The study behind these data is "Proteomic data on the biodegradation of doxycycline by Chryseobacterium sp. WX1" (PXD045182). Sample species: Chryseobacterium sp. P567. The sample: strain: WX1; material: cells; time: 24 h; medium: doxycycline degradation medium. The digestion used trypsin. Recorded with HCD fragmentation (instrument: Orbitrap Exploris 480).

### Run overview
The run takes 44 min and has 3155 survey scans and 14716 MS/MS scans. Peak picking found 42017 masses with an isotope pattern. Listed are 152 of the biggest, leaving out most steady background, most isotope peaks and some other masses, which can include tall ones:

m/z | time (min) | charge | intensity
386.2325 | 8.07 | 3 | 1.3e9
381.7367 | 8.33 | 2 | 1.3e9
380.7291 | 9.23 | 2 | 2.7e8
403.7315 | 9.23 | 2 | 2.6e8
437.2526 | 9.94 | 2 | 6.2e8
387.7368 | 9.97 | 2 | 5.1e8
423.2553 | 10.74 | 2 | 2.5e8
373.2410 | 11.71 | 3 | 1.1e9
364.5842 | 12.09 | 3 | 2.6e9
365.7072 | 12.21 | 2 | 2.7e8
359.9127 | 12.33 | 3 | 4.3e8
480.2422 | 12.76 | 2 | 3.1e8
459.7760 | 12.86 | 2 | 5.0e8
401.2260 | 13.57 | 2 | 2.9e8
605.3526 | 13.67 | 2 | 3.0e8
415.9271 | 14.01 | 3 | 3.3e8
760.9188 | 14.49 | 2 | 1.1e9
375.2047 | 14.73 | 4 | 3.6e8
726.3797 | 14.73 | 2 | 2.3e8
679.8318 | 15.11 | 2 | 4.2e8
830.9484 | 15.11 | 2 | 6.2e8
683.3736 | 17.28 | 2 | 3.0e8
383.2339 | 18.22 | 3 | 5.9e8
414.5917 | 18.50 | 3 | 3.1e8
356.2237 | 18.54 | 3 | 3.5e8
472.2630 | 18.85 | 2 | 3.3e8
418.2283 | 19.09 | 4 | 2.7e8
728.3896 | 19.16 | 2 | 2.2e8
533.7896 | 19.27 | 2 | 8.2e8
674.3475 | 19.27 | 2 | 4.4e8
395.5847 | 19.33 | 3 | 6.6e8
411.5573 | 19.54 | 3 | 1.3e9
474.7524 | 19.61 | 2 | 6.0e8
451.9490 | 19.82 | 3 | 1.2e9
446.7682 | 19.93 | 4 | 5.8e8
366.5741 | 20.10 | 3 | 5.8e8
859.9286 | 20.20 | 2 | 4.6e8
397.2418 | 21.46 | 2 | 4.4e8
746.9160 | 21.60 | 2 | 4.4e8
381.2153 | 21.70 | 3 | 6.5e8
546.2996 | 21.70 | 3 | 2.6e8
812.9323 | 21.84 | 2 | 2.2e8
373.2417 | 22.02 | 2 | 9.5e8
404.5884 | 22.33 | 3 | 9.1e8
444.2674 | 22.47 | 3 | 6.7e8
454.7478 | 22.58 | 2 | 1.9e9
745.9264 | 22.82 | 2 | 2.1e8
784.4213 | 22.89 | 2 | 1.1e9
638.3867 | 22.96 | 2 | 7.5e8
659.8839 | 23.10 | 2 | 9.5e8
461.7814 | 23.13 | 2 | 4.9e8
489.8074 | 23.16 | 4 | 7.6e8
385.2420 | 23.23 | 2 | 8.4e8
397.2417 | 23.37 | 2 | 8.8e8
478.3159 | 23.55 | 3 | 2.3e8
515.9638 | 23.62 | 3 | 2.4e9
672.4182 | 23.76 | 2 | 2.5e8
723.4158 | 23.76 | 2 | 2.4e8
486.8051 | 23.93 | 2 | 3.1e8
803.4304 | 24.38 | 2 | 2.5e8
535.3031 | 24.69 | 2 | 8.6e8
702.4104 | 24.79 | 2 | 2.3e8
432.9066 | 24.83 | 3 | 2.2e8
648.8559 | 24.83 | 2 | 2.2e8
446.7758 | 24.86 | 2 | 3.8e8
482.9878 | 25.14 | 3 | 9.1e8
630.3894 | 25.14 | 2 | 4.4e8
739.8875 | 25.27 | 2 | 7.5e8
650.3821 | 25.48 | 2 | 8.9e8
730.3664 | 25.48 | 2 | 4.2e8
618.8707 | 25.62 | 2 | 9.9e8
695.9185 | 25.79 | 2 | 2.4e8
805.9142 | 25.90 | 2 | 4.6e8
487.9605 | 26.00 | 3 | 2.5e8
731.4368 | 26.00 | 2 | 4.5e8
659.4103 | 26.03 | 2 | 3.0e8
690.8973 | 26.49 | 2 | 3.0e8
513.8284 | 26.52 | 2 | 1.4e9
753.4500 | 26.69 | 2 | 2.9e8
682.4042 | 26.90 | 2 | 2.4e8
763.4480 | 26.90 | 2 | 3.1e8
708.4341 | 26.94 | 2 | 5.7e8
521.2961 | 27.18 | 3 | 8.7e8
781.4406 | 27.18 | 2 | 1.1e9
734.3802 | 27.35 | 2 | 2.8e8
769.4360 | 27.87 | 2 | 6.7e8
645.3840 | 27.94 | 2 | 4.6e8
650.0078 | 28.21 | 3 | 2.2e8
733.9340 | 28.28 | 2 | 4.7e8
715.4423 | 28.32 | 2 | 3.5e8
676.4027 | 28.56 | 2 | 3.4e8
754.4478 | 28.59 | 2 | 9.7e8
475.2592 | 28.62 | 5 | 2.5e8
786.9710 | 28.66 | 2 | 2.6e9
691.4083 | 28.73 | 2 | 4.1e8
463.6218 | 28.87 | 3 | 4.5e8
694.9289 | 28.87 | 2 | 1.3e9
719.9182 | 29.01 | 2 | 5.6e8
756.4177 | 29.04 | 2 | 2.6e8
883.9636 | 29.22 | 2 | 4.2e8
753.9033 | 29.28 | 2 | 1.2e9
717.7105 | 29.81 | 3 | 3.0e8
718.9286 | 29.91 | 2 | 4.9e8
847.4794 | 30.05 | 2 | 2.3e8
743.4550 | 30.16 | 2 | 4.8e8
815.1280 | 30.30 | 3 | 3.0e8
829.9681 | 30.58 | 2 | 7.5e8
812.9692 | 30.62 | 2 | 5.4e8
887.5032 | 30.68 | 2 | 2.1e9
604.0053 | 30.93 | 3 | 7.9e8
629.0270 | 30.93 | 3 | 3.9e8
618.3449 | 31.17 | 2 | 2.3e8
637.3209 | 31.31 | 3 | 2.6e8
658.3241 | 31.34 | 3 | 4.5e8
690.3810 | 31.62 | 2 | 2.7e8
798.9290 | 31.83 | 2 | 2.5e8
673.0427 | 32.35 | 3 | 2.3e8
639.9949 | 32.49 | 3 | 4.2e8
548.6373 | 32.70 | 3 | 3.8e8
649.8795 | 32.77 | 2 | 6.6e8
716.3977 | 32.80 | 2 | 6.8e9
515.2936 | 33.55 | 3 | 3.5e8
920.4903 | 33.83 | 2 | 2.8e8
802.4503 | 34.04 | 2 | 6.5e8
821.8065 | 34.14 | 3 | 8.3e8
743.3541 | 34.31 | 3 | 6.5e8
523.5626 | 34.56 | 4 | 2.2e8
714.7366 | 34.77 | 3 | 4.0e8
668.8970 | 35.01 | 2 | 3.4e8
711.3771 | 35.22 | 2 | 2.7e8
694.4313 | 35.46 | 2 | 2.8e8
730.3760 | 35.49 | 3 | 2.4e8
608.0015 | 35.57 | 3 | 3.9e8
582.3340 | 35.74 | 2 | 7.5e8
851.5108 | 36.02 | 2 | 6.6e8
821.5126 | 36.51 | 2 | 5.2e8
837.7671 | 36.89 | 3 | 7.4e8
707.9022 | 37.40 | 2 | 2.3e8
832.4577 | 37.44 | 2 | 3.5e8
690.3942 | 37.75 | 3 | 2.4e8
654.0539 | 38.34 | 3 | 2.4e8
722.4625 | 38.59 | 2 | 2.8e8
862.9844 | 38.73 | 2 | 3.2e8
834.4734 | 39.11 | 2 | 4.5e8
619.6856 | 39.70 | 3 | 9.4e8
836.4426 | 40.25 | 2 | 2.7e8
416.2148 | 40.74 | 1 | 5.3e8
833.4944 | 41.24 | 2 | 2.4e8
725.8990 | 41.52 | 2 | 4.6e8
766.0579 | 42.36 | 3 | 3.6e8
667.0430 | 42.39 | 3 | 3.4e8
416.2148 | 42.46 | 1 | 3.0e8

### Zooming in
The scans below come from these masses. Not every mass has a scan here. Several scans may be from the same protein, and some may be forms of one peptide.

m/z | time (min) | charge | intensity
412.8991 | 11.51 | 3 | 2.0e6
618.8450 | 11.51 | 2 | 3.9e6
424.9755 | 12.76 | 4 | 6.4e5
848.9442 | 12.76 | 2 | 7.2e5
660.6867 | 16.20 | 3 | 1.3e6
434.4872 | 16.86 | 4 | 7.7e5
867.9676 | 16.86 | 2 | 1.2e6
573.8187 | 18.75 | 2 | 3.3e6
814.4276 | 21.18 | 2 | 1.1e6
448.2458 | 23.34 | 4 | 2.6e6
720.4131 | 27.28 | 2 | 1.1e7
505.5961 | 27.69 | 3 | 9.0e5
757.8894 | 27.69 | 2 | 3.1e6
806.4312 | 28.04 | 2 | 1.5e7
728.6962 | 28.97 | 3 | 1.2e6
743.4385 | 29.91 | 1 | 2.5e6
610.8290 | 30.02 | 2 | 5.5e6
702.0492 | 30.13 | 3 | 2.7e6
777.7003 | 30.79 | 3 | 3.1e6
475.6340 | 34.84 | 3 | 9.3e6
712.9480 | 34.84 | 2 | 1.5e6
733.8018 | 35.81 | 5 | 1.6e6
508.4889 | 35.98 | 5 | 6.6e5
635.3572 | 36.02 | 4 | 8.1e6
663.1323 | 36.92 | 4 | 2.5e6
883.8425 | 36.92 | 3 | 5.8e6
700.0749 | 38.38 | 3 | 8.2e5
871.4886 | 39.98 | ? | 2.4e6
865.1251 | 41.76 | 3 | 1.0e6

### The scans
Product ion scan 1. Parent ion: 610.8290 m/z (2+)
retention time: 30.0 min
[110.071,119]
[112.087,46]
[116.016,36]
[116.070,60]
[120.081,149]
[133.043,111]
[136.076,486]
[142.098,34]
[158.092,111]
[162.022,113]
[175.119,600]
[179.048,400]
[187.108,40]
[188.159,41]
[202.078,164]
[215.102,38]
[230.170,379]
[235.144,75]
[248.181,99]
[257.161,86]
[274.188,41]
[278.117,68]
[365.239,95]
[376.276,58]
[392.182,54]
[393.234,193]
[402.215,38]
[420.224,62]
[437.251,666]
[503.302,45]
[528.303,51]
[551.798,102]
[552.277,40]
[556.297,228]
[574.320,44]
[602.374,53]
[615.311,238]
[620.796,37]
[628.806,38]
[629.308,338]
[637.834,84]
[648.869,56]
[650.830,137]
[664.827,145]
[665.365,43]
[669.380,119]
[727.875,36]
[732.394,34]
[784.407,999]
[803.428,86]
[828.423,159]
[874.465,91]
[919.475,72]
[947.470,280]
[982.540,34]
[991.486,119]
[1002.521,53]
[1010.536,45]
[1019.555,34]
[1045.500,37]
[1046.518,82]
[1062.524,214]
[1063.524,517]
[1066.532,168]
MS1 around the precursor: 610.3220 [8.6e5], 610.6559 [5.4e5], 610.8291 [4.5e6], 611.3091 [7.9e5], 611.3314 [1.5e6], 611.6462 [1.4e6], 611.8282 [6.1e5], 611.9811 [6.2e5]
Explained peaks: 175.119: y1 +R | 274.188: y2 +V | 437.251: y3 +Y | 552.277: y4 +D | 665.365: y5 +I | 828.423: y6 +Y | 393.234: b1 +[+229.1629]-Y | 556.297: b2 +Y | 669.380: b3 +I | 784.407: b4 +D | 947.470: b5 +Y | 158.092: y1-NH3 | 257.161: y2-NH3 | 420.224: y3-NH3 | 365.239: a1 | 528.303: a2 | 919.475: a5 | 392.182: internal-YID | 112.087: imm(R-NH3) | 136.076: imm(Y) | 230.170: whole tag
Candidate sequences:
1) [+229.1629]-YYIDYVR 0.99
Source protein: Glycoside hydrolase family 16 protein (EG352_01750, A0AAD1DTA7, Chryseobacterium indologenes)

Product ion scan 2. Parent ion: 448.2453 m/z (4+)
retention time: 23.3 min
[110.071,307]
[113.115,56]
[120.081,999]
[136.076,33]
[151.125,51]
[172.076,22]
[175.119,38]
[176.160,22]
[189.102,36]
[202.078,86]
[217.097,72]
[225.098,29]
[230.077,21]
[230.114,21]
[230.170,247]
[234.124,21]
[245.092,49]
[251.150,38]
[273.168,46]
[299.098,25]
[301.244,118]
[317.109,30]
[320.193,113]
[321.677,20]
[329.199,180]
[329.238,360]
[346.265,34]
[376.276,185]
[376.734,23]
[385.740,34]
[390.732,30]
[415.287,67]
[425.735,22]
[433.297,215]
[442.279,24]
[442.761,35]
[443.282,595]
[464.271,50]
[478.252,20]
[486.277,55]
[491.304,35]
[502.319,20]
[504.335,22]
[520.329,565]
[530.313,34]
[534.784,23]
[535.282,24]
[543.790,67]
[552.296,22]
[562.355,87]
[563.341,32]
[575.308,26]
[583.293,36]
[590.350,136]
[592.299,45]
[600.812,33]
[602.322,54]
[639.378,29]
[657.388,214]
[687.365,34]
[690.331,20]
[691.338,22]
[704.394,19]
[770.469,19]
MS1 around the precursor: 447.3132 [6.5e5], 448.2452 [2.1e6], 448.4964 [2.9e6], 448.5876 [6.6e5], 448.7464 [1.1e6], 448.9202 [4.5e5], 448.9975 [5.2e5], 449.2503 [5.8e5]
Explained peaks: 376.276: y1 +K[+229.1629] | 433.297: y2 +G | 520.329: y3 +S | 657.388: y4 +H | 329.199: y4^2+ | 770.469: y5 +L | 385.740: y5^2+ | 442.761: y6^2+ +N | 486.277: y7^2+ +S | 543.790: y8^2+ +D | 600.812: y9^2+ +N | 329.238: b1 +[+229.1629]-V | 443.282: b2 +N | 590.350: b3 +F | 704.394: b4 +N | 502.319: y3-H2O | 639.378: y4-H2O | 320.193: y4-H2O^2+ | 376.734: y5-H2O^2+ | 534.784: y8-H2O^2+ | 535.282: y8-NH3^2+ | 592.299: y9-NH3^2+ | 687.365: b4-NH3 | 301.244: a1 | 415.287: a2 | 562.355: a3 | 225.098: internal-HS | 230.077: internal-ND | 251.150: internal-LH | 299.098: internal-NDS-H2O | 317.109: internal-NDS | 110.071: imm(H) | 120.081: imm(F) | 230.170: whole tag
Candidate sequences:
1) [+229.1629]-VNFNDSNLHSGK[+229.1629] 0.99
Source protein: ABC-F family ATP-binding cassette domain-containing protein (EU348_16890, A0A411DR09, Chryseobacterium indologenes)

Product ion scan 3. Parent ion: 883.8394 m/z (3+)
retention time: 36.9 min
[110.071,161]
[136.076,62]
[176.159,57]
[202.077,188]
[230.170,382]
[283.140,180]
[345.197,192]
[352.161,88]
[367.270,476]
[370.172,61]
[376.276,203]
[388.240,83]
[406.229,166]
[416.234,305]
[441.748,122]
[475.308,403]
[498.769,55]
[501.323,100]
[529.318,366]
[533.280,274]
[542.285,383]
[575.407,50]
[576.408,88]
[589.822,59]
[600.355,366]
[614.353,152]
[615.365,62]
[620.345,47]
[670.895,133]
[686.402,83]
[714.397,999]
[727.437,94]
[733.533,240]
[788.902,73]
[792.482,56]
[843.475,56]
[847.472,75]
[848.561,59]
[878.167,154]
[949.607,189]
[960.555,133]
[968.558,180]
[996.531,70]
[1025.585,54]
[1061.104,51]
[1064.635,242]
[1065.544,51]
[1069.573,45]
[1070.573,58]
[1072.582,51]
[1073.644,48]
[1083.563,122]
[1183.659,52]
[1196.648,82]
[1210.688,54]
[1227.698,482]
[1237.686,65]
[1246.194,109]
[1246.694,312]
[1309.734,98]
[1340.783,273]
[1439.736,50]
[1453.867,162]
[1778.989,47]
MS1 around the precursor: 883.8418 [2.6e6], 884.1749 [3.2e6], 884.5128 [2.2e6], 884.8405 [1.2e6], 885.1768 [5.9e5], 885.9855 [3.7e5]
Explained peaks: 376.276: y1 +K[+229.1629] | 733.533: y2 +K[+229.1629] | 367.270: y2^2+ | 848.561: y3 +D | 949.607: y4 +T | 475.308: y4^2+ | 1064.635: y5 +D | 1227.698: y6 +Y | 614.353: y6^2+ | 1340.783: y7 +I | 670.895: y7^2+ | 1453.867: y8 +L | 727.437: y8^2+ | 968.558: y13^2+ | 1025.585: y14^2+ +N | 1061.104: y15^2+ +A | 345.197: b1 +[+229.1629]-D | 416.234: b2 +A | 529.318: b3 +I | 600.355: b4 +A | 714.397: b5 +N | 996.531: b8 +PAN | 1083.563: b9 +S | 1196.648: b10 +L | 1309.734: b11 +L | 1065.544: b9-H2O | 388.240: a2 | 501.323: a3 | 686.402: a5 | 878.167: parent-NH3^3+ | 283.140: internal-ANP | 370.172: internal-PANS | 136.076: imm(Y) | 230.170: whole tag
Candidate sequences:
1) [+229.1629]-DAIANPANSLLIYDTDK[+229.1629]K[+229.1629] 0.99
Source protein: Uncharacterized protein (EU348_10450, A0A411DMN3, Chryseobacterium indologenes)

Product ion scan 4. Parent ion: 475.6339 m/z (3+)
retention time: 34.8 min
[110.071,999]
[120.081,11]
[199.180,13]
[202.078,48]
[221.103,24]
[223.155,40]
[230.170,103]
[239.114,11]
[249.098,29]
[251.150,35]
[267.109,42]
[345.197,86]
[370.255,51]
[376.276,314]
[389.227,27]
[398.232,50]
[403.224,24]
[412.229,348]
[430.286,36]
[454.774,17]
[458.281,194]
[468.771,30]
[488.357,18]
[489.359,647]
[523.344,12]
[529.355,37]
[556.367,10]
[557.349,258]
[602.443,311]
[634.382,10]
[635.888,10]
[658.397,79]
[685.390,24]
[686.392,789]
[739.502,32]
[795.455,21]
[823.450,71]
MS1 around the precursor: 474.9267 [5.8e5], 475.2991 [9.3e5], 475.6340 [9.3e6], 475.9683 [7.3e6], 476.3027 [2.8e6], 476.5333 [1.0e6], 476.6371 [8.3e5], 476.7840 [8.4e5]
Explained peaks: 376.276: y1 +K[+229.1629] | 489.359: y2 +L | 602.443: y3 +L | 739.502: y4 +H | 370.255: y4^2+ | 345.197: b1 +[+229.1629]-D | 458.281: b2 +L | 557.349: b3 +V | 686.392: b4 +E | 823.450: b5 +H | 412.229: b5^2+ | 468.771: b6^2+ +L | 403.224: b5-H2O^2+ | 430.286: a2 | 529.355: a3 | 658.397: a4 | 795.455: a5 | 223.155: internal-HL-CO | 239.114: internal-EH-CO | 249.098: internal-EH-H2O | 251.150: internal-HL | 267.109: internal-EH | 110.071: imm(H) | 230.170: whole tag
Candidate sequences:
1) [+229.1629]-DLVEHLLK[+229.1629] 0.99
Source protein: Ankyrin repeat domain-containing protein (EU348_02405, A0A411DI87, Chryseobacterium indologenes)

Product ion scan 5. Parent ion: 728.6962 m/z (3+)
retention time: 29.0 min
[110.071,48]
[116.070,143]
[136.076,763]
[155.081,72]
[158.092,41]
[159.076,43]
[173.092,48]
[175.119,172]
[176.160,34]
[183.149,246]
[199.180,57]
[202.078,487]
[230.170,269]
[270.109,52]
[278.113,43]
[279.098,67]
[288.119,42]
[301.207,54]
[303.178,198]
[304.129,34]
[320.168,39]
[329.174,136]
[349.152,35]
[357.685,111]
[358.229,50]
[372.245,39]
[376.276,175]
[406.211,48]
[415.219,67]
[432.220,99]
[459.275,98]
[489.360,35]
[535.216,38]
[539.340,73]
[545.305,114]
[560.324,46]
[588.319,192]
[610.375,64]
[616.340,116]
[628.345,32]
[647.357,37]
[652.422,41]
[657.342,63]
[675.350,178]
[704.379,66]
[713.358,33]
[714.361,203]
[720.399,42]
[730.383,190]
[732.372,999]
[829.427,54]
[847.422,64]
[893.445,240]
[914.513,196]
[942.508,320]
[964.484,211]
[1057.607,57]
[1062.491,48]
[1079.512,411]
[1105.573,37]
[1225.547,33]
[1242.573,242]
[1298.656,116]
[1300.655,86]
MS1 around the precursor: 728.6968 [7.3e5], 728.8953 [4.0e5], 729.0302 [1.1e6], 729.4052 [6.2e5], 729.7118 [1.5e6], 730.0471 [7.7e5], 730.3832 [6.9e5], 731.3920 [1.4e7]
Explained peaks: 175.119: y1 +R | 303.178: y2 +Q | 432.220: y3 +E | 545.305: y4 +I | 616.340: y5 +A | 730.383: y6 +N | 893.445: y7 +Y | 964.484: y8 +A | 301.207: b1 +[+229.1629]-A | 358.229: b2 +G | 459.275: b3 +T | 588.319: b4 +E | 675.350: b5 +S | 732.372: b6 +G | 829.427: b7 +P | 942.508: b8 +I | 1105.573: b9 +Y | 158.092: y1-NH3 | 713.358: y6-NH3 | 657.342: b5-H2O | 714.361: b6-H2O | 560.324: a4 | 647.357: a5 | 704.379: a6 | 914.513: a8 | 155.081: internal-GP | 159.076: internal-GT | 270.109: internal-GTE-H2O | 278.113: internal-YN | 288.119: internal-GTE | 349.152: internal-YNA | 136.076: imm(Y) | 230.170: whole tag
Candidate sequences:
1) [+229.1629]-AGTESGPIYNAYNAIEQR picked at isotope +1 0.90

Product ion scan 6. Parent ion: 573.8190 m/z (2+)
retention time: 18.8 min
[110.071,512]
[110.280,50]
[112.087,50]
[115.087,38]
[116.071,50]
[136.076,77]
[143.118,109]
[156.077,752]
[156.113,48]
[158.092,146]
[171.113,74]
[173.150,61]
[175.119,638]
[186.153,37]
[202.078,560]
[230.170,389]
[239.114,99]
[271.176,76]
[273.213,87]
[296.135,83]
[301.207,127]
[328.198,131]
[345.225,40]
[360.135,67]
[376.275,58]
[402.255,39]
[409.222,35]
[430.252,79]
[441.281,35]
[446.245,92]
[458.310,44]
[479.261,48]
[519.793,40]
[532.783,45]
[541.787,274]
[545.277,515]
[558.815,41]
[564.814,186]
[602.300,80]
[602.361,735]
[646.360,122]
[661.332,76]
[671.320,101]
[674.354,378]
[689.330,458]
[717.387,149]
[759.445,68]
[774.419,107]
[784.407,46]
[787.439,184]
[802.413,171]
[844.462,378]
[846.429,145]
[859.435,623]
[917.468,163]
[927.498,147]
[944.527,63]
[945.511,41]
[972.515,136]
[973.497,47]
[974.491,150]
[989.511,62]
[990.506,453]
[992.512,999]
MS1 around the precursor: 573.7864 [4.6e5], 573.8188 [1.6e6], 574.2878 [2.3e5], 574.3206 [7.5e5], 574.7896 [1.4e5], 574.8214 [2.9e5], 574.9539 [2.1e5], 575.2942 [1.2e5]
Explained peaks: 175.119: y1 +R | 345.225: y3 +GI | 458.310: y4 +I | 602.361: y6 +GS | 717.387: y7 +D | 846.429: y8 +E | 301.207: b1 +[+229.1629]-A | 430.252: b2 +E | 545.277: b3 +D | 602.300: b4 +G | 689.330: b5 +S | 802.413: b6 +I | 859.435: b7 +G | 972.515: b8 +I | 158.092: y1-NH3 | 271.176: y2-NH3 | 328.198: y3-NH3 | 441.281: y4-NH3 | 671.320: b5-H2O | 784.407: b6-H2O | 273.213: a1 | 402.255: a2 | 661.332: a5 | 774.419: a6 | 944.527: a8 | 564.814: parent-H2O^2+ | 143.118: internal-IG-CO | 171.113: internal-IG | 112.087: imm(R-NH3) | 230.170: whole tag
Candidate sequences:
1) [+229.1629]-AEDGSIGIR 0.99
Source protein: L-threonylcarbamoyladenylate synthase (EG352_09820, A0A4U8VXN2, Chryseobacterium indologenes)

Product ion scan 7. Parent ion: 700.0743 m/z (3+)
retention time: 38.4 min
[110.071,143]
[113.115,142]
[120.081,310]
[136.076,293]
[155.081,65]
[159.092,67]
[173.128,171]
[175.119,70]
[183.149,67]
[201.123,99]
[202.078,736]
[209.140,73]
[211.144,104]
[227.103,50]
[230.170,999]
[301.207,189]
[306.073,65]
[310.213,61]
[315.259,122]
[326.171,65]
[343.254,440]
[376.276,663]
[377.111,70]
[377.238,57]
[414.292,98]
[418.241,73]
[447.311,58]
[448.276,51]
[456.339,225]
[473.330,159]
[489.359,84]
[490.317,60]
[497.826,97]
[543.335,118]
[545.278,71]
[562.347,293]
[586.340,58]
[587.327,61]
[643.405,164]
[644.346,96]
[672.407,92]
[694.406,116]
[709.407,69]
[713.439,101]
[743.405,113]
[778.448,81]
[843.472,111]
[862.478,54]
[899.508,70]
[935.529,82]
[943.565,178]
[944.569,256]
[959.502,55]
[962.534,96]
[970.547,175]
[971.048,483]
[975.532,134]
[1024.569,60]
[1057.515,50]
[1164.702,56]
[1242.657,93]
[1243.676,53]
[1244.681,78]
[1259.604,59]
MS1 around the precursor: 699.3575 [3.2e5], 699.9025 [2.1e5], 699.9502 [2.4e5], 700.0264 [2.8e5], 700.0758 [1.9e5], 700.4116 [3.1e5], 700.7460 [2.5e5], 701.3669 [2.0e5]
Explained peaks: 376.276: y1 +K[+229.1629] | 497.826: y4^2+ +NFK[+229.1629] | 562.347: y5^2+ +E | 778.448: y9^2+ | 899.508: y11^2+ +IE | 301.207: b1 +[+229.1629]-A | 414.292: b2 +I | 543.335: b3 +E | 713.439: b5 +GL | 975.532: b7 +FD | 694.406: parent-NH3^3+ | 120.081: imm(F) | 230.170: whole tag
Candidate sequences:
1) [+229.1629]-AIEGLFDENFK[+229.1629]K[+229.1629] 0.75
2) other 0.25
Source protein: a variant or close relative of StlD/DarB family beta-ketosynthase (EU348_12810, A0A411DNR3, Chryseobacterium indologenes), if the peptide is right

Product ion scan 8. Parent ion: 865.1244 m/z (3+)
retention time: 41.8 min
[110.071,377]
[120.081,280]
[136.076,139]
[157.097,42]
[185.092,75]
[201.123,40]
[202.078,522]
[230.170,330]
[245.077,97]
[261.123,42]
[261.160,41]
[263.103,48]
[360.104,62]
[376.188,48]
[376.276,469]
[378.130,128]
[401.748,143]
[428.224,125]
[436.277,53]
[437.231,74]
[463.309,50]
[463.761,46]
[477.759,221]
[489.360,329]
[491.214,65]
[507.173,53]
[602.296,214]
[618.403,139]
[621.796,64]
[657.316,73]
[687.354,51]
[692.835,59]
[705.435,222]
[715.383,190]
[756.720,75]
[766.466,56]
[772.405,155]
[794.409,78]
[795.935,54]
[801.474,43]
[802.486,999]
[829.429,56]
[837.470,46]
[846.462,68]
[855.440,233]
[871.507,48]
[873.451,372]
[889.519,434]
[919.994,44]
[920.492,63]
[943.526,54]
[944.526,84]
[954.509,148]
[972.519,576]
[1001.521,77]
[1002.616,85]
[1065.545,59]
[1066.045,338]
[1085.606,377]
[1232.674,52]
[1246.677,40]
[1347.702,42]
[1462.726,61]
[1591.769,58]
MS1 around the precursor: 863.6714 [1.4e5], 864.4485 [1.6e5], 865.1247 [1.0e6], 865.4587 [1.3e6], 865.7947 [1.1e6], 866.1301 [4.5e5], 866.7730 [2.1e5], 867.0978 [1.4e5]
Explained peaks: 376.276: y1 +K[+229.1629] | 489.360: y2 +L | 618.403: y3 +Q[+0.9840] | 705.435: y4 +S | 802.486: y5 +P | 401.748: y5^2+ | 889.519: y6 +S | 1246.677: y9 +DEL | 602.296: b3 +[+229.1629]-ENE | 715.383: b4 +I | 772.405: b5 +G | 873.451: b6 +T | 972.519: b7 +V | 1085.606: b8 +I | 1232.674: b9 +F | 1347.702: b10 +D | 1462.726: b11 +D | 1591.769: b12 +E | 871.507: y6-H2O | 855.440: b6-H2O | 954.509: b7-H2O | 944.526: a7 | 157.097: internal-SP-CO | 185.092: internal-SP | 201.123: internal-TV | 245.077: internal-DE | 261.160: internal-IF | 263.103: internal-FD | 360.104: internal-DDE | 376.188: internal-IFD | 378.130: internal-FDD | 491.214: internal-IFDD | 507.173: internal-FDDE | 120.081: imm(F) | 230.170: whole tag
Candidate sequences:
1) [+229.1629]-ENEIGTVIFDDELSPSQ[+0.9840]LK[+229.1629] 0.99
Source protein: GTPase HflX (hflX, A0A411DRP4, Chryseobacterium indologenes)

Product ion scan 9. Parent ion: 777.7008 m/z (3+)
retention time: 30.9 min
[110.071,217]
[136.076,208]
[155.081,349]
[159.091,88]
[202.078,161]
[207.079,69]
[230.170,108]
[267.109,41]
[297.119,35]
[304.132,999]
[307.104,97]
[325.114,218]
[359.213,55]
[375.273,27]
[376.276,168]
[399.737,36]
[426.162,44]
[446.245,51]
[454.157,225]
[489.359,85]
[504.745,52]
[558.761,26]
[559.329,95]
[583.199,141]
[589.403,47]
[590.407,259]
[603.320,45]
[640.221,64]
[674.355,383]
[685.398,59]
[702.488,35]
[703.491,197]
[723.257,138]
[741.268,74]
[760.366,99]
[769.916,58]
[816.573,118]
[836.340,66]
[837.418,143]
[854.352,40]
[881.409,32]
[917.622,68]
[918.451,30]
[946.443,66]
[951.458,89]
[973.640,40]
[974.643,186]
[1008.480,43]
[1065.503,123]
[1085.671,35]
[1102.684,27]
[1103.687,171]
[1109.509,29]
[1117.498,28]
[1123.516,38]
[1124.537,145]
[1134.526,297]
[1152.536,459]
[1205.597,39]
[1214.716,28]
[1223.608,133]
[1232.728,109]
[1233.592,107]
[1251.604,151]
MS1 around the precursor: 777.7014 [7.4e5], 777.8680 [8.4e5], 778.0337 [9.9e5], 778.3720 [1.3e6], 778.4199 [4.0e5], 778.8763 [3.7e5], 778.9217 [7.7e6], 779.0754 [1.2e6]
Explained peaks: 603.320: y5 | 881.409: y7 +YD | 1123.516: y9 +NQ | 359.213: b1 +[+229.1629]-E | 760.366: b5 | 946.443: b6 +W | 1109.509: b7 +Y | 918.451: a6 | 136.076: imm(Y) | 159.091: imm(W) | 230.170: whole tag
Candidate sequences:
1) [+229.1629]-ETENGWYVNQYDNLSNR 0.90
Source protein: Cystathionine beta-synthase (AOB46_21330, A0A0N0ZVR1, Chryseobacterium indologenes)

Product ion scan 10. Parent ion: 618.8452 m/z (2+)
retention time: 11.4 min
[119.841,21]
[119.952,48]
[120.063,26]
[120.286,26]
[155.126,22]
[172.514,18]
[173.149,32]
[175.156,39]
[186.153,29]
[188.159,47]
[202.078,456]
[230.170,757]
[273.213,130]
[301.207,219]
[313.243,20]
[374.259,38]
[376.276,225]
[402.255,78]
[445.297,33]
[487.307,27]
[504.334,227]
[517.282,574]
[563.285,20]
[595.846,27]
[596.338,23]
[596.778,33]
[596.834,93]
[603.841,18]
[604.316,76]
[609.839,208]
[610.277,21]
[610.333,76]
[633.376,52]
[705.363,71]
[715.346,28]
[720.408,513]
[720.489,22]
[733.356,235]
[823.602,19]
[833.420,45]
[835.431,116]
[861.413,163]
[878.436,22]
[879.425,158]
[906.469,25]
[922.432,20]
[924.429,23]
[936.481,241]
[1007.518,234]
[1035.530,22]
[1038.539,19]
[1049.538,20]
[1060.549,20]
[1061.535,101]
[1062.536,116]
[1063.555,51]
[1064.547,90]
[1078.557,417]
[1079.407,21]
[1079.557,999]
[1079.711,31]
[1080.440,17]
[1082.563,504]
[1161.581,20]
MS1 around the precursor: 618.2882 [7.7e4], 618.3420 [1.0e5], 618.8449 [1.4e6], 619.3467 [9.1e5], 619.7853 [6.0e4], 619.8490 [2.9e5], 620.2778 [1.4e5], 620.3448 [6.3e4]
Explained peaks: 376.276: y1 +K[+229.1629] | 504.334: y2 +Q | 633.376: y3 +E | 720.408: y4 +S | 835.431: y5 +D | 936.481: y6 +T | 301.207: b1 +[+229.1629]-A | 402.255: b2 +T | 517.282: b3 +D | 604.316: b4 +S | 733.356: b5 +E | 861.413: b6 +Q | 487.307: y2-NH3 | 715.346: b5-H2O | 273.213: a1 | 374.259: a2 | 705.363: a5 | 833.420: a6 | 609.839: parent-H2O^2+ | 610.333: parent-NH3^2+ | 230.170: whole tag
Candidate sequences:
1) [+229.1629]-ATDSEQK[+229.1629] 0.95
Source protein: TonB-dependent receptor (EU348_22185, A0A411DTJ3, Chryseobacterium indologenes)

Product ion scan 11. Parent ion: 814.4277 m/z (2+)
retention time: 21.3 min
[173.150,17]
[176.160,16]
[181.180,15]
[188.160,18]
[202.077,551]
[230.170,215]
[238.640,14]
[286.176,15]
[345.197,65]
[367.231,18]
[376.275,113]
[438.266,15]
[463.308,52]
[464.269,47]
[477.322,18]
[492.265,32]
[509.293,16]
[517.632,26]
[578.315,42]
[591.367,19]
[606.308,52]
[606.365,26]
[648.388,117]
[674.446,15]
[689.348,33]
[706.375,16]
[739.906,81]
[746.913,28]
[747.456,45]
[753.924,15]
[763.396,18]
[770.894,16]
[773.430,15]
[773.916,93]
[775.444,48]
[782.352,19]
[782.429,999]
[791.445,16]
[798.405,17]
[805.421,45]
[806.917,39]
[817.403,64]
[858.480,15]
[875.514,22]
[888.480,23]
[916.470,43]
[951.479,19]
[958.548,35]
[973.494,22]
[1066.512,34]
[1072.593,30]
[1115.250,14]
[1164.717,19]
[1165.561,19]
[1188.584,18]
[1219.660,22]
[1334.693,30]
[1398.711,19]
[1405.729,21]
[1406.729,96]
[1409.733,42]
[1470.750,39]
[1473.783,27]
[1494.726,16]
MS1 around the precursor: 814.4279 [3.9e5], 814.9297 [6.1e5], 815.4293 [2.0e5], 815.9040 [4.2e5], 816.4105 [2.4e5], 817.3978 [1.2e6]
Explained peaks: 376.275: y1 +K[+229.1629] | 463.308: y2 +S | 591.367: y3 +Q | 648.388: y4 +G | 747.456: y5 +V | 875.514: y6 +Q | 345.197: b1 +[+229.1629]-D | 492.265: b2 +F | 606.308: b3 +N | 1165.561: b8 | 858.480: y6-NH3 | 958.548: y7-CH4SO | 1072.593: y8-CH4SO | 1219.660: y9-CH4SO | 689.348: b4-CH4SO | 817.403: b5-CH4SO | 916.470: b6-CH4SO | 973.494: b7-CH4SO | 1188.584: b9-CH4SO | 464.269: a2 | 578.315: a3 | 782.429: parent-CH4SO^2+ | 805.421: parent-H2O^2+ | 230.170: whole tag
Candidate sequences:
1) [+229.1629]-DFNM[+15.9949]QVGQSK[+229.1629] 0.99
Source protein: TonB-dependent receptor (EU348_15455, A0A411DQA8, Chryseobacterium indologenes)

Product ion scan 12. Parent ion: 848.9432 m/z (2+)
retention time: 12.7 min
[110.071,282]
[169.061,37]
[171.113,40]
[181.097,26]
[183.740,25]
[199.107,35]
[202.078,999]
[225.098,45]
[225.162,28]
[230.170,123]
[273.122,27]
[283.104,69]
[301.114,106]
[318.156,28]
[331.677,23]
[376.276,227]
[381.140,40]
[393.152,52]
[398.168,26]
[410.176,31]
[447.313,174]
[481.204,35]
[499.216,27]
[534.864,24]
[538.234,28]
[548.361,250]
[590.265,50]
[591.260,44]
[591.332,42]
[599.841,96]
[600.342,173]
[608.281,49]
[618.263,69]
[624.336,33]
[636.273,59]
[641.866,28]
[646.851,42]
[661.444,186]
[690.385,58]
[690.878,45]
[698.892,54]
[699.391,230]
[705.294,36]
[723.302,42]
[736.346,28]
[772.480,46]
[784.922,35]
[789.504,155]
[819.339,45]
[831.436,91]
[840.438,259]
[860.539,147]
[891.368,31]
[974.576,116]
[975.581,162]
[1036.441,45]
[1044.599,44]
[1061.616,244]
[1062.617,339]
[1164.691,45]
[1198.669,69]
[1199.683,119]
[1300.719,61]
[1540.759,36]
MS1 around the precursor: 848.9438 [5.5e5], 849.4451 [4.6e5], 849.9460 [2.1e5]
Explained peaks: 376.276: y1 +K[+229.1629] | 447.313: y2 +A | 548.361: y3 +T | 661.444: y4 +L | 789.504: y5 +Q | 860.539: y6 +A | 974.576: y7 +N | 1061.616: y8 +S | 1198.669: y9 +H | 599.841: y9^2+ | 698.892: y11^2+ +PT | 301.114: b3 +EGN | 398.168: b4 +P | 499.216: b5 +T | 636.273: b6 +H | 723.302: b7 +S | 1036.441: b10 +NAQ | 772.480: y5-NH3 | 1044.599: y8-NH3 | 591.332: y9-NH3^2+ | 690.385: y11-NH3^2+ | 169.061: b2-H2O | 283.104: b3-H2O | 381.140: b4-NH3 | 481.204: b5-H2O | 618.263: b6-H2O | 705.294: b7-H2O | 819.339: b8-H2O | 410.176: b8-H2O^2+ | 891.368: b9-NH3 | 273.122: a3 | 608.281: a6 | 840.438: parent-NH3^2+ | 171.113: internal-PT-CO | 181.097: internal-PT-H2O | 199.107: internal-PT | 225.098: internal-HS | 110.071: imm(H) | 230.170: whole tag
Candidate sequences:
1) EGNPTHSNAQLTAK[+229.1629] 0.99
Source protein: StlD/DarB family beta-ketosynthase (EU348_12810, A0A411DNR3, Chryseobacterium indologenes)

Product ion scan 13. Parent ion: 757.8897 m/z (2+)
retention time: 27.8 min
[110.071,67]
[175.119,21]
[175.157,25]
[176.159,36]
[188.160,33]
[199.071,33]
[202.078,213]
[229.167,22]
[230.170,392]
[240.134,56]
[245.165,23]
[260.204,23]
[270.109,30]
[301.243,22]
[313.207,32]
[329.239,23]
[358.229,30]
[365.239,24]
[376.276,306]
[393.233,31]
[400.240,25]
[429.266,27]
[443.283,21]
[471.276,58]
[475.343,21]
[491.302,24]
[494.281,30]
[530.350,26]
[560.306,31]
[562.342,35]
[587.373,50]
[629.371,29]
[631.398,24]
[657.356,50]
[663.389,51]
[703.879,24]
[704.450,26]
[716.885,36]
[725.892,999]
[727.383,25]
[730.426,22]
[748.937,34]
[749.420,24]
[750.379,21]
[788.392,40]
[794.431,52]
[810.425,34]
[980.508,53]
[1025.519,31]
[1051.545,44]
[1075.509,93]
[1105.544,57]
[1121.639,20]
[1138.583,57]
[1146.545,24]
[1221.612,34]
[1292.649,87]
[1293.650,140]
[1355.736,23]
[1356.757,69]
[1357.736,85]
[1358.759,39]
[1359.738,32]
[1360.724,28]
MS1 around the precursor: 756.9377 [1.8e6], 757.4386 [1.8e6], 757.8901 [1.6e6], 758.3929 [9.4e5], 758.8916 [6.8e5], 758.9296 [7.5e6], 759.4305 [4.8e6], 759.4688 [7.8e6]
Explained peaks: 376.276: y1 +K[+229.1629] | 491.302: y2 +D | 562.342: y3 +A | 663.389: y4 +T | 794.431: y5 +M | 980.508: y6 +W | 1051.545: y7 +A | 1138.583: y8 +S | 400.240: b2-CH4SO | 471.276: b3-CH4SO | 657.356: b4-CH4SO | 788.392: b5-CH4SO | 1075.509: b8-CH4SO | 725.892: parent-CH4SO^2+ | 230.170: whole tag
Candidate sequences:
1) [+229.1629]-M[+15.9949]SAWMTADK[+229.1629] 0.90
Source protein: StlD/DarB family beta-ketosynthase (EU348_12810, A0A411DNR3, Chryseobacterium indologenes)

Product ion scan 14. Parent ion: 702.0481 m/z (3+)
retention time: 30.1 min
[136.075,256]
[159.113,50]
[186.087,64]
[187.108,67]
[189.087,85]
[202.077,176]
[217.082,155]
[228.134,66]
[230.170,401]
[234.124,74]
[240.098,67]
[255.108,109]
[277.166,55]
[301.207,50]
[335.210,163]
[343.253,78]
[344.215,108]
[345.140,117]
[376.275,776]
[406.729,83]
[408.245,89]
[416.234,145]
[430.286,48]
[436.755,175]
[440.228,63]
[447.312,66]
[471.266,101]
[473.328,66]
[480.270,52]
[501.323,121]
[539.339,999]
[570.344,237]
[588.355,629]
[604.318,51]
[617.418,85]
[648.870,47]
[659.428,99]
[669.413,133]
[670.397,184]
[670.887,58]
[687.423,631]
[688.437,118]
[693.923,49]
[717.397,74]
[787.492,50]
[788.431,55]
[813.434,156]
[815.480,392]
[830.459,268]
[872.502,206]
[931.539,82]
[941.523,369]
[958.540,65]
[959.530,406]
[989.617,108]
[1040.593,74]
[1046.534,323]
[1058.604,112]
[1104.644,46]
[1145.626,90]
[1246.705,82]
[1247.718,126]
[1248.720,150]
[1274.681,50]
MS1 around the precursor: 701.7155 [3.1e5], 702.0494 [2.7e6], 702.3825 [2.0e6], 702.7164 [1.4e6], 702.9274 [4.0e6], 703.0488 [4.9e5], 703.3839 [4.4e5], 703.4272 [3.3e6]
Explained peaks: 376.275: y1 +K[+229.1629] | 539.339: y2 +Y | 830.459: y4 +QY | 1046.534: y6 +SE | 343.253: b1 +[+229.1629]-L | 430.286: b2 +S | 501.323: b3 +A | 588.355: b4 +S | 687.423: b5 +V | 815.480: b6 +Q | 872.502: b7 +G | 959.530: b8 +S | 1058.604: b9 +V | 1145.626: b10 +S | 1274.681: b11 +E | 813.434: y4-NH3 | 570.344: b4-H2O | 669.413: b5-H2O | 941.523: b8-H2O | 1040.593: b9-H2O | 473.328: a3 | 659.428: a5 | 931.539: a8 | 159.113: internal-SV-CO | 186.087: internal-QG | 187.108: internal-SV | 189.087: internal-SE-CO | 217.082: internal-SE | 228.134: internal-VQ | 345.140: internal-SEQ | 136.075: imm(Y) | 230.170: whole tag
Candidate sequences:
1) [+229.1629]-LSASVQGSVSEQYYK[+229.1629] 0.99
Source protein: TonB-dependent receptor (EU348_22185, A0A411DTJ3, Chryseobacterium indologenes)
Apparently also in the isolation window: [+229.1629]-ADTSLAGLAK[+229.1629] (2+, m/z 702.93): 416.234: b2 | 447.312: y2 | 604.318: b4 | 617.418: y4 | 717.397: b5 | 788.431: b6 | 958.540: b8 | 989.617: y8 | 1104.644: y9

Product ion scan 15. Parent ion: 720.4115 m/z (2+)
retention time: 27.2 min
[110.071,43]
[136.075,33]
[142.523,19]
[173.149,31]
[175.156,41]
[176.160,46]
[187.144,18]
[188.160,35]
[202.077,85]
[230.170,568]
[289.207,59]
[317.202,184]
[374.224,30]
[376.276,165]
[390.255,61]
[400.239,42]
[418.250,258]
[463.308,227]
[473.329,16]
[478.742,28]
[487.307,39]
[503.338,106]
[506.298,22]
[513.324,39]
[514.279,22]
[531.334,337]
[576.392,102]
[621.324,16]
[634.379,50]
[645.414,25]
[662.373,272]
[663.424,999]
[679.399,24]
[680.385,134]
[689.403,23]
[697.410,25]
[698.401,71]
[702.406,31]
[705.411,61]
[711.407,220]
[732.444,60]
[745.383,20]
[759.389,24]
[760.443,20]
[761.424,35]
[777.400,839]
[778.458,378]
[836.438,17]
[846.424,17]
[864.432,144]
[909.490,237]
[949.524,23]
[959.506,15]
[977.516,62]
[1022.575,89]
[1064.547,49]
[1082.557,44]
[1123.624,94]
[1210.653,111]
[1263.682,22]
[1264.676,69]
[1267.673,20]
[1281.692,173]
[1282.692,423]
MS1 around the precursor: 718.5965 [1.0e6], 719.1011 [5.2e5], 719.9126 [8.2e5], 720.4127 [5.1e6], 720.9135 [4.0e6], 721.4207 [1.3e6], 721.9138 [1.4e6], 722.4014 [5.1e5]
Explained peaks: 376.276: y1 +K[+229.1629] | 463.308: y2 +S | 576.392: y3 +I | 663.424: y4 +S | 909.490: y6 +MN[+0.9840] | 1022.575: y7 +L | 1123.624: y8 +T | 317.202: b1 +[+229.1629]-S | 418.250: b2 +T | 531.334: b3 +L | 662.373: b4 +M | 777.400: b5 +N[+0.9840] | 864.432: b6 +S | 977.516: b7 +I | 1064.547: b8 +S | 645.414: y4-H2O | 760.443: y5-H2O | 761.424: y5-NH3 | 400.239: b2-H2O | 513.324: b3-H2O | 759.389: b5-H2O | 846.424: b6-H2O | 959.506: b7-H2O | 289.207: a1 | 390.255: a2 | 503.338: a3 | 634.379: a4 | 836.438: a6 | 949.524: a7 | 711.407: parent-H2O^2+ | 230.170: whole tag
Candidate sequences:
1) [+229.1629]-STLMN[+0.9840]SISK[+229.1629] 0.99
Source protein: GTPase HflX (hflX, A0A411DRP4, Chryseobacterium indologenes)

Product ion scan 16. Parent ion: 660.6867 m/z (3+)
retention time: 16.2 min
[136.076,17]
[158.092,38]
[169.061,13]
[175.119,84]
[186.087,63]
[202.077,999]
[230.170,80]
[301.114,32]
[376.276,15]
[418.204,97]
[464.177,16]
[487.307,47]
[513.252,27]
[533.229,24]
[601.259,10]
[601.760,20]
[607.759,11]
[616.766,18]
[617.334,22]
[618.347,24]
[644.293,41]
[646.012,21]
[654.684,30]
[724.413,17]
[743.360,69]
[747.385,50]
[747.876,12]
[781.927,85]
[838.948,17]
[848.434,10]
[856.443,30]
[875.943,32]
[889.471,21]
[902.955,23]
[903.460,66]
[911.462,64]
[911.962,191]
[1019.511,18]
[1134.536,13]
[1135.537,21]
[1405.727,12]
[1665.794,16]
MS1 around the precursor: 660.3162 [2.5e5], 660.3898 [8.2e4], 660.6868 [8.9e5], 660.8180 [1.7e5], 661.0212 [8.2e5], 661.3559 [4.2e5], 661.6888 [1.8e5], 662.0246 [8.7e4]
Explained peaks: 175.119: y1 +R | 418.204: y3 +NE | 533.229: y4 +D | 617.334: y8^2+ | 487.307: b2 +K[+229.1629]E | 618.347: b3 +M | 747.385: b4 +E | 848.434: b5 +T | 724.413: b8^2+ +LK[+229.1629]E | 781.927: b9^2+ +D | 838.948: b10^2+ +N | 158.092: y1-NH3 | 654.684: parent-H2O^3+ | 230.170: whole tag
Candidate sequences:
1) K[+229.1629]EMETLK[+229.1629]EDNER 0.60
2) [+229.1629]-KEMETLK[+229.1629]EDNER 0.35
Source protein: ATP synthase subunit b (atpF, A0A1Z3W0T9, Chryseobacterium indologenes)

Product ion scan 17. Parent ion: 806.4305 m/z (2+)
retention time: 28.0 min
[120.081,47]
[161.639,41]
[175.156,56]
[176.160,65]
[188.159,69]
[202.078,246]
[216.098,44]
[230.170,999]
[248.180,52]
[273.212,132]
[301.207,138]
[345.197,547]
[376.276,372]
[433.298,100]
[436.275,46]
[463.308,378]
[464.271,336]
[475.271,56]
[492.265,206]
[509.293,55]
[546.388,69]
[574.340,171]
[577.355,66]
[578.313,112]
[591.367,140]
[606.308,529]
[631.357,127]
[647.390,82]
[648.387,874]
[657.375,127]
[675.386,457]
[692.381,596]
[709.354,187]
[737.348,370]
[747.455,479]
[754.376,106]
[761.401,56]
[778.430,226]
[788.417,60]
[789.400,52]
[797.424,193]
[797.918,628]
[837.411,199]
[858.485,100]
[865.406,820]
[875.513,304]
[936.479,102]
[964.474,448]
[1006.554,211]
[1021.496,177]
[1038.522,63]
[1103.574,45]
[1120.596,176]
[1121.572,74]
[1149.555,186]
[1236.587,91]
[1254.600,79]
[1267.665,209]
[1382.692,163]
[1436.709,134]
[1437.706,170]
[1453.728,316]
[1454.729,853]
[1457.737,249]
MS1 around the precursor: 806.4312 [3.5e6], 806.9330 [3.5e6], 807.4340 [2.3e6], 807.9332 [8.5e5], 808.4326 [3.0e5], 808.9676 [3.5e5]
Relative to scan 11, this peptide measures about 15.99 Da lighter. Shared peaks include scan 11's b2, b3, y1, y2, y3, y4, y5 and y6. Shifted by that mass: that scan's b8 to 1149.555.
Explained peaks: 376.276: y1 +K[+229.1629] | 463.308: y2 +S | 591.367: y3 +Q | 648.387: y4 +G | 747.455: y5 +V | 875.513: y6 +Q | 1006.554: y7 +M | 1120.596: y8 +N | 1267.665: y9 +F | 345.197: b1 +[+229.1629]-D | 492.265: b2 +F | 606.308: b3 +N | 737.348: b4 +M | 865.406: b5 +Q | 964.474: b6 +V | 1021.496: b7 +G | 1149.555: b8 +Q | 1236.587: b9 +S | 574.340: y3-NH3 | 631.357: y4-NH3 | 858.485: y6-NH3 | 1103.574: y8-NH3 | 464.271: a2 | 578.313: a3 | 709.354: a4 | 837.411: a5 | 936.479: a6 | 797.424: parent-H2O^2+ | 797.918: parent-NH3^2+ | 216.098: internal-QS | 120.081: imm(F) | 230.170: whole tag
Candidate sequences:
1) [+229.1629]-DFNMQVGQSK[+229.1629] 0.99
Source protein: TonB-dependent receptor (EU348_15455, A0A411DQA8, Chryseobacterium indologenes)

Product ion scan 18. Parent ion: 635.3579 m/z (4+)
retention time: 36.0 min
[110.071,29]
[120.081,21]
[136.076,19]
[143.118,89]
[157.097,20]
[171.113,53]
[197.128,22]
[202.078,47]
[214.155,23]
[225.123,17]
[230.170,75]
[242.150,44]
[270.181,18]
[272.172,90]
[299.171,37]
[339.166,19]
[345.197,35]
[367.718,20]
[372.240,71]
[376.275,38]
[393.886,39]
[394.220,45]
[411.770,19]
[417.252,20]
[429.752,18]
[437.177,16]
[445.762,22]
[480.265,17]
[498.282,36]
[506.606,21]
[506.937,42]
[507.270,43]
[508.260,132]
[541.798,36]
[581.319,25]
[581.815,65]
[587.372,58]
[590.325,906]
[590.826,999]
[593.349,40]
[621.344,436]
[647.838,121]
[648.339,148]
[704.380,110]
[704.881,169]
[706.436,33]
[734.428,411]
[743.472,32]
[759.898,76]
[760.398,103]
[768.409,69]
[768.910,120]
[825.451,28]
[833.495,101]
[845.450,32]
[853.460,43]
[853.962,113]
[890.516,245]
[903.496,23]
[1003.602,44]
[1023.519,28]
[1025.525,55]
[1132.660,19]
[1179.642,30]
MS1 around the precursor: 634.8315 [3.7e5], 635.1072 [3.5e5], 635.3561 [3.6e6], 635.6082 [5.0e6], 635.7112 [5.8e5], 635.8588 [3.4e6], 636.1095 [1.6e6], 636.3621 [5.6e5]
Explained peaks: 376.275: y1 +K[+229.1629] | 587.372: y3 +PN | 743.472: y4 +R | 372.240: y4^2+ | 429.752: y5^2+ +D | 498.282: y6^2+ +H | 541.798: y7^2+ +S | 1179.642: y8 +P | 590.325: y8^2+ | 393.886: y8^3+ | 647.838: y9^2+ +D | 704.380: y10^2+ +I | 768.409: y11^2+ +Q | 853.460: y13^2+ +GL | 345.197: b1 +[+229.1629]-D | 508.260: b2 +Y | 621.344: b3 +L | 734.428: b4 +I | 833.495: b5 +V | 890.516: b6 +G | 1003.602: b7 +L | 581.319: y8-H2O^2+ | 581.815: y8-NH3^2+ | 759.898: y11-NH3^2+ | 480.265: a2 | 593.349: a3 | 706.436: a4 | 143.118: internal-GL-CO | 157.097: internal-VG | 171.113: internal-GL | 214.155: internal-LQ-CO | 242.150: internal-LQ | 270.181: internal-IVG | 299.171: internal-GLQ | 437.177: internal-DPSH | 110.071: imm(H) | 136.076: imm(Y) | 230.170: whole tag | 394.220: y8^3+ M+1 | 590.826: y8^2+ M+1 | 648.339: y9^2+ M+1 | 704.881: y10^2+ M+1 | 760.398: y11-NH3^2+ M+1 | 768.910: y11^2+ M+1
Candidate sequences:
1) [+229.1629]-DYLIVGLQIDPSHDRPNK[+229.1629] 0.99
Source protein: Glycerol-3-phosphate cytidylyltransferase (EG352_00290, A0A1Z3VYK0, Chryseobacterium indologenes)

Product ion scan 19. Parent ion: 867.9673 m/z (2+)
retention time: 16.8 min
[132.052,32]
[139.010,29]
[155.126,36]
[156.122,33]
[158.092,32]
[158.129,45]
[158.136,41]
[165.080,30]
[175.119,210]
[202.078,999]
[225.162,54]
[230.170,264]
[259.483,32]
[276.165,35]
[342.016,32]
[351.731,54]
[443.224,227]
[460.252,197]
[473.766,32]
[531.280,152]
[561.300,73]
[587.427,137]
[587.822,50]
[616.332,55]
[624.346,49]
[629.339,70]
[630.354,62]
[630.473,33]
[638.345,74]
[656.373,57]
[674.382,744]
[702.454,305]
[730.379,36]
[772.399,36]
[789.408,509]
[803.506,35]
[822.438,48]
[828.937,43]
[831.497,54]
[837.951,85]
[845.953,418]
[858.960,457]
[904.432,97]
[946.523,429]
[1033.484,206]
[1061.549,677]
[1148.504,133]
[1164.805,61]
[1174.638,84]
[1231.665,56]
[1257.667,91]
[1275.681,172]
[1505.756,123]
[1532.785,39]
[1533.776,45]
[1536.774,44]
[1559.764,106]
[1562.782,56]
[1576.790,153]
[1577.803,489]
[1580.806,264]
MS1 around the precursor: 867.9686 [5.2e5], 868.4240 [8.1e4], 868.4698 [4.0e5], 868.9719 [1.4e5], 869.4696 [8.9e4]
Explained peaks: 175.119: y1 +R | 276.165: y2 +T | 460.252: y4 +PS | 561.300: y5 +T | 674.382: y6 +L | 789.408: y7 +D | 904.432: y8 +D | 1033.484: y9 +E | 1148.504: y10 +D | 587.427: b1 +[+229.1629]-K[+229.1629] | 702.454: b2 +D | 831.497: b3 +E | 946.523: b4 +D | 1061.549: b5 +D | 531.280: b5^2+ | 1174.638: b6 +L | 587.822: b6^2+ | 1275.681: b7 +T | 638.345: b7^2+ | 730.379: b9^2+ +PS | 158.092: y1-NH3 | 443.224: y4-NH3 | 656.373: y6-H2O | 1257.667: b7-H2O | 629.339: b7-H2O^2+ | 772.399: b10-NH3^2+ | 803.506: a3 | 858.960: parent-H2O^2+ | 230.170: whole tag
Candidate sequences:
1) [+229.1629]-K[+229.1629]DEDDLTPSTR 0.99
Source protein: GTPase HflX (hflX, A0A411DRP4, Chryseobacterium indologenes)

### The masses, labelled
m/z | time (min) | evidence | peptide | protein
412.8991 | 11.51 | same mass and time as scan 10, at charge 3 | [+229.1629]-ATDSEQK[+229.1629] | TonB-dependent receptor (A0A411DTJ3)
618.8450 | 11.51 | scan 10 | [+229.1629]-ATDSEQK[+229.1629] | TonB-dependent receptor (A0A411DTJ3)
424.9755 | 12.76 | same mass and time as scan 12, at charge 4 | EGNPTHSNAQLTAK[+229.1629] | StlD/DarB family beta-ketosynthase (A0A411DNR3)
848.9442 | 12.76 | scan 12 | EGNPTHSNAQLTAK[+229.1629] | StlD/DarB family beta-ketosynthase (A0A411DNR3)
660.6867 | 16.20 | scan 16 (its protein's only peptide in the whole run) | K[+229.1629]EMETLK[+229.1629]EDNER (site uncertain) | atpF (rests on one peptide)
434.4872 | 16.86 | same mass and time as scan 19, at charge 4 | [+229.1629]-K[+229.1629]DEDDLTPSTR | hflX
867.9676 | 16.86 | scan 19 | [+229.1629]-K[+229.1629]DEDDLTPSTR | hflX
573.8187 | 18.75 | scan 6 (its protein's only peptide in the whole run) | [+229.1629]-AEDGSIGIR | L-threonylcarbamoyladenylate synthase (A0A4U8VXN2) (rests on one peptide)
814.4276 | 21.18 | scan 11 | [+229.1629]-DFNM[+15.9949]QVGQSK[+229.1629] | TonB-dependent receptor (A0A411DQA8)
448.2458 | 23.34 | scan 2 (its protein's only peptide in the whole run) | [+229.1629]-VNFNDSNLHSGK[+229.1629] | ABC-F family ATP-binding cassette domain-containing protein (A0A411DR09) (rests on one peptide)
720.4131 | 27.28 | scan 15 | [+229.1629]-STLMN[+0.9840]SISK[+229.1629] | hflX
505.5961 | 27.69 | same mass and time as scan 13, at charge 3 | [+229.1629]-M[+15.9949]SAWMTADK[+229.1629] | StlD/DarB family beta-ketosynthase (A0A411DNR3)
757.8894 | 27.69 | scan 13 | [+229.1629]-M[+15.9949]SAWMTADK[+229.1629] | StlD/DarB family beta-ketosynthase (A0A411DNR3)
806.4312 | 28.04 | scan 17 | [+229.1629]-DFNMQVGQSK[+229.1629] | TonB-dependent receptor (A0A411DQA8)
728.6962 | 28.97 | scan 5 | [+229.1629]-AGTESGPIYNAYNAIEQR picked at isotope +1 | -
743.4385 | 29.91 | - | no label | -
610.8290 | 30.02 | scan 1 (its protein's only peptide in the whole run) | [+229.1629]-YYIDYVR | Glycoside hydrolase family 16 protein (A0AAD1DTA7) (rests on one peptide)
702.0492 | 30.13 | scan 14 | [+229.1629]-LSASVQGSVSEQYYK[+229.1629] | TonB-dependent receptor (A0A411DTJ3)
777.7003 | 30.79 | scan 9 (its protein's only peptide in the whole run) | [+229.1629]-ETENGWYVNQYDNLSNR | Cystathionine beta-synthase (A0A0N0ZVR1) (rests on one peptide)
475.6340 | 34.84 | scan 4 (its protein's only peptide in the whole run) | [+229.1629]-DLVEHLLK[+229.1629] | Ankyrin repeat domain-containing protein (A0A411DI87) (rests on one peptide)
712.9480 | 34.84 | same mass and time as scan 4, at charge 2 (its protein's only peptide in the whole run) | [+229.1629]-DLVEHLLK[+229.1629] | Ankyrin repeat domain-containing protein (A0A411DI87) (rests on one peptide)
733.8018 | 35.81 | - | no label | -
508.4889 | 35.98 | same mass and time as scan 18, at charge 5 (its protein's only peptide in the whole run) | [+229.1629]-DYLIVGLQIDPSHDRPNK[+229.1629] | Glycerol-3-phosphate cytidylyltransferase (A0A1Z3VYK0) (rests on one peptide)
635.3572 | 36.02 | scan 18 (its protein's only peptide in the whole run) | [+229.1629]-DYLIVGLQIDPSHDRPNK[+229.1629] | Glycerol-3-phosphate cytidylyltransferase (A0A1Z3VYK0) (rests on one peptide)
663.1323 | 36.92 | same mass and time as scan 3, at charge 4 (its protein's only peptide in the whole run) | [+229.1629]-DAIANPANSLLIYDTDK[+229.1629]K[+229.1629] | Uncharacterized protein (A0A411DMN3) (rests on one peptide)
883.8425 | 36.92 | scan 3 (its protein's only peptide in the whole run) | [+229.1629]-DAIANPANSLLIYDTDK[+229.1629]K[+229.1629] | Uncharacterized protein (A0A411DMN3) (rests on one peptide)
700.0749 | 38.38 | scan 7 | [+229.1629]-AIEGLFDENFK[+229.1629]K[+229.1629] (uncertain) | a variant or close relative of StlD/DarB family beta-ketosynthase (A0A411DNR3), if the peptide is right
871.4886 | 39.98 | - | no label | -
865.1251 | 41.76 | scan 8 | [+229.1629]-ENEIGTVIFDDELSPSQ[+0.9840]LK[+229.1629] | hflX

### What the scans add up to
- Scans 8, 15 and 19: 3 peptides of GTPase HflX (hflX, A0A411DRP4, Chryseobacterium indologenes). These scans cover residues 76-94, 213-221 and 328-338 of its 407 residues.
- Scans 10 and 14: 2 peptides of TonB-dependent receptor (EU348_22185, A0A411DTJ3, Chryseobacterium indologenes). These scans cover residues 168-174 and 516-530 of its 869 residues.
- Scans 12 and 13: 2 peptides of StlD/DarB family beta-ketosynthase (EU348_12810, A0A411DNR3, Chryseobacterium indologenes). These scans cover residues 57-70 and 155-163 of its 379 residues. Scan 7 may belong here too.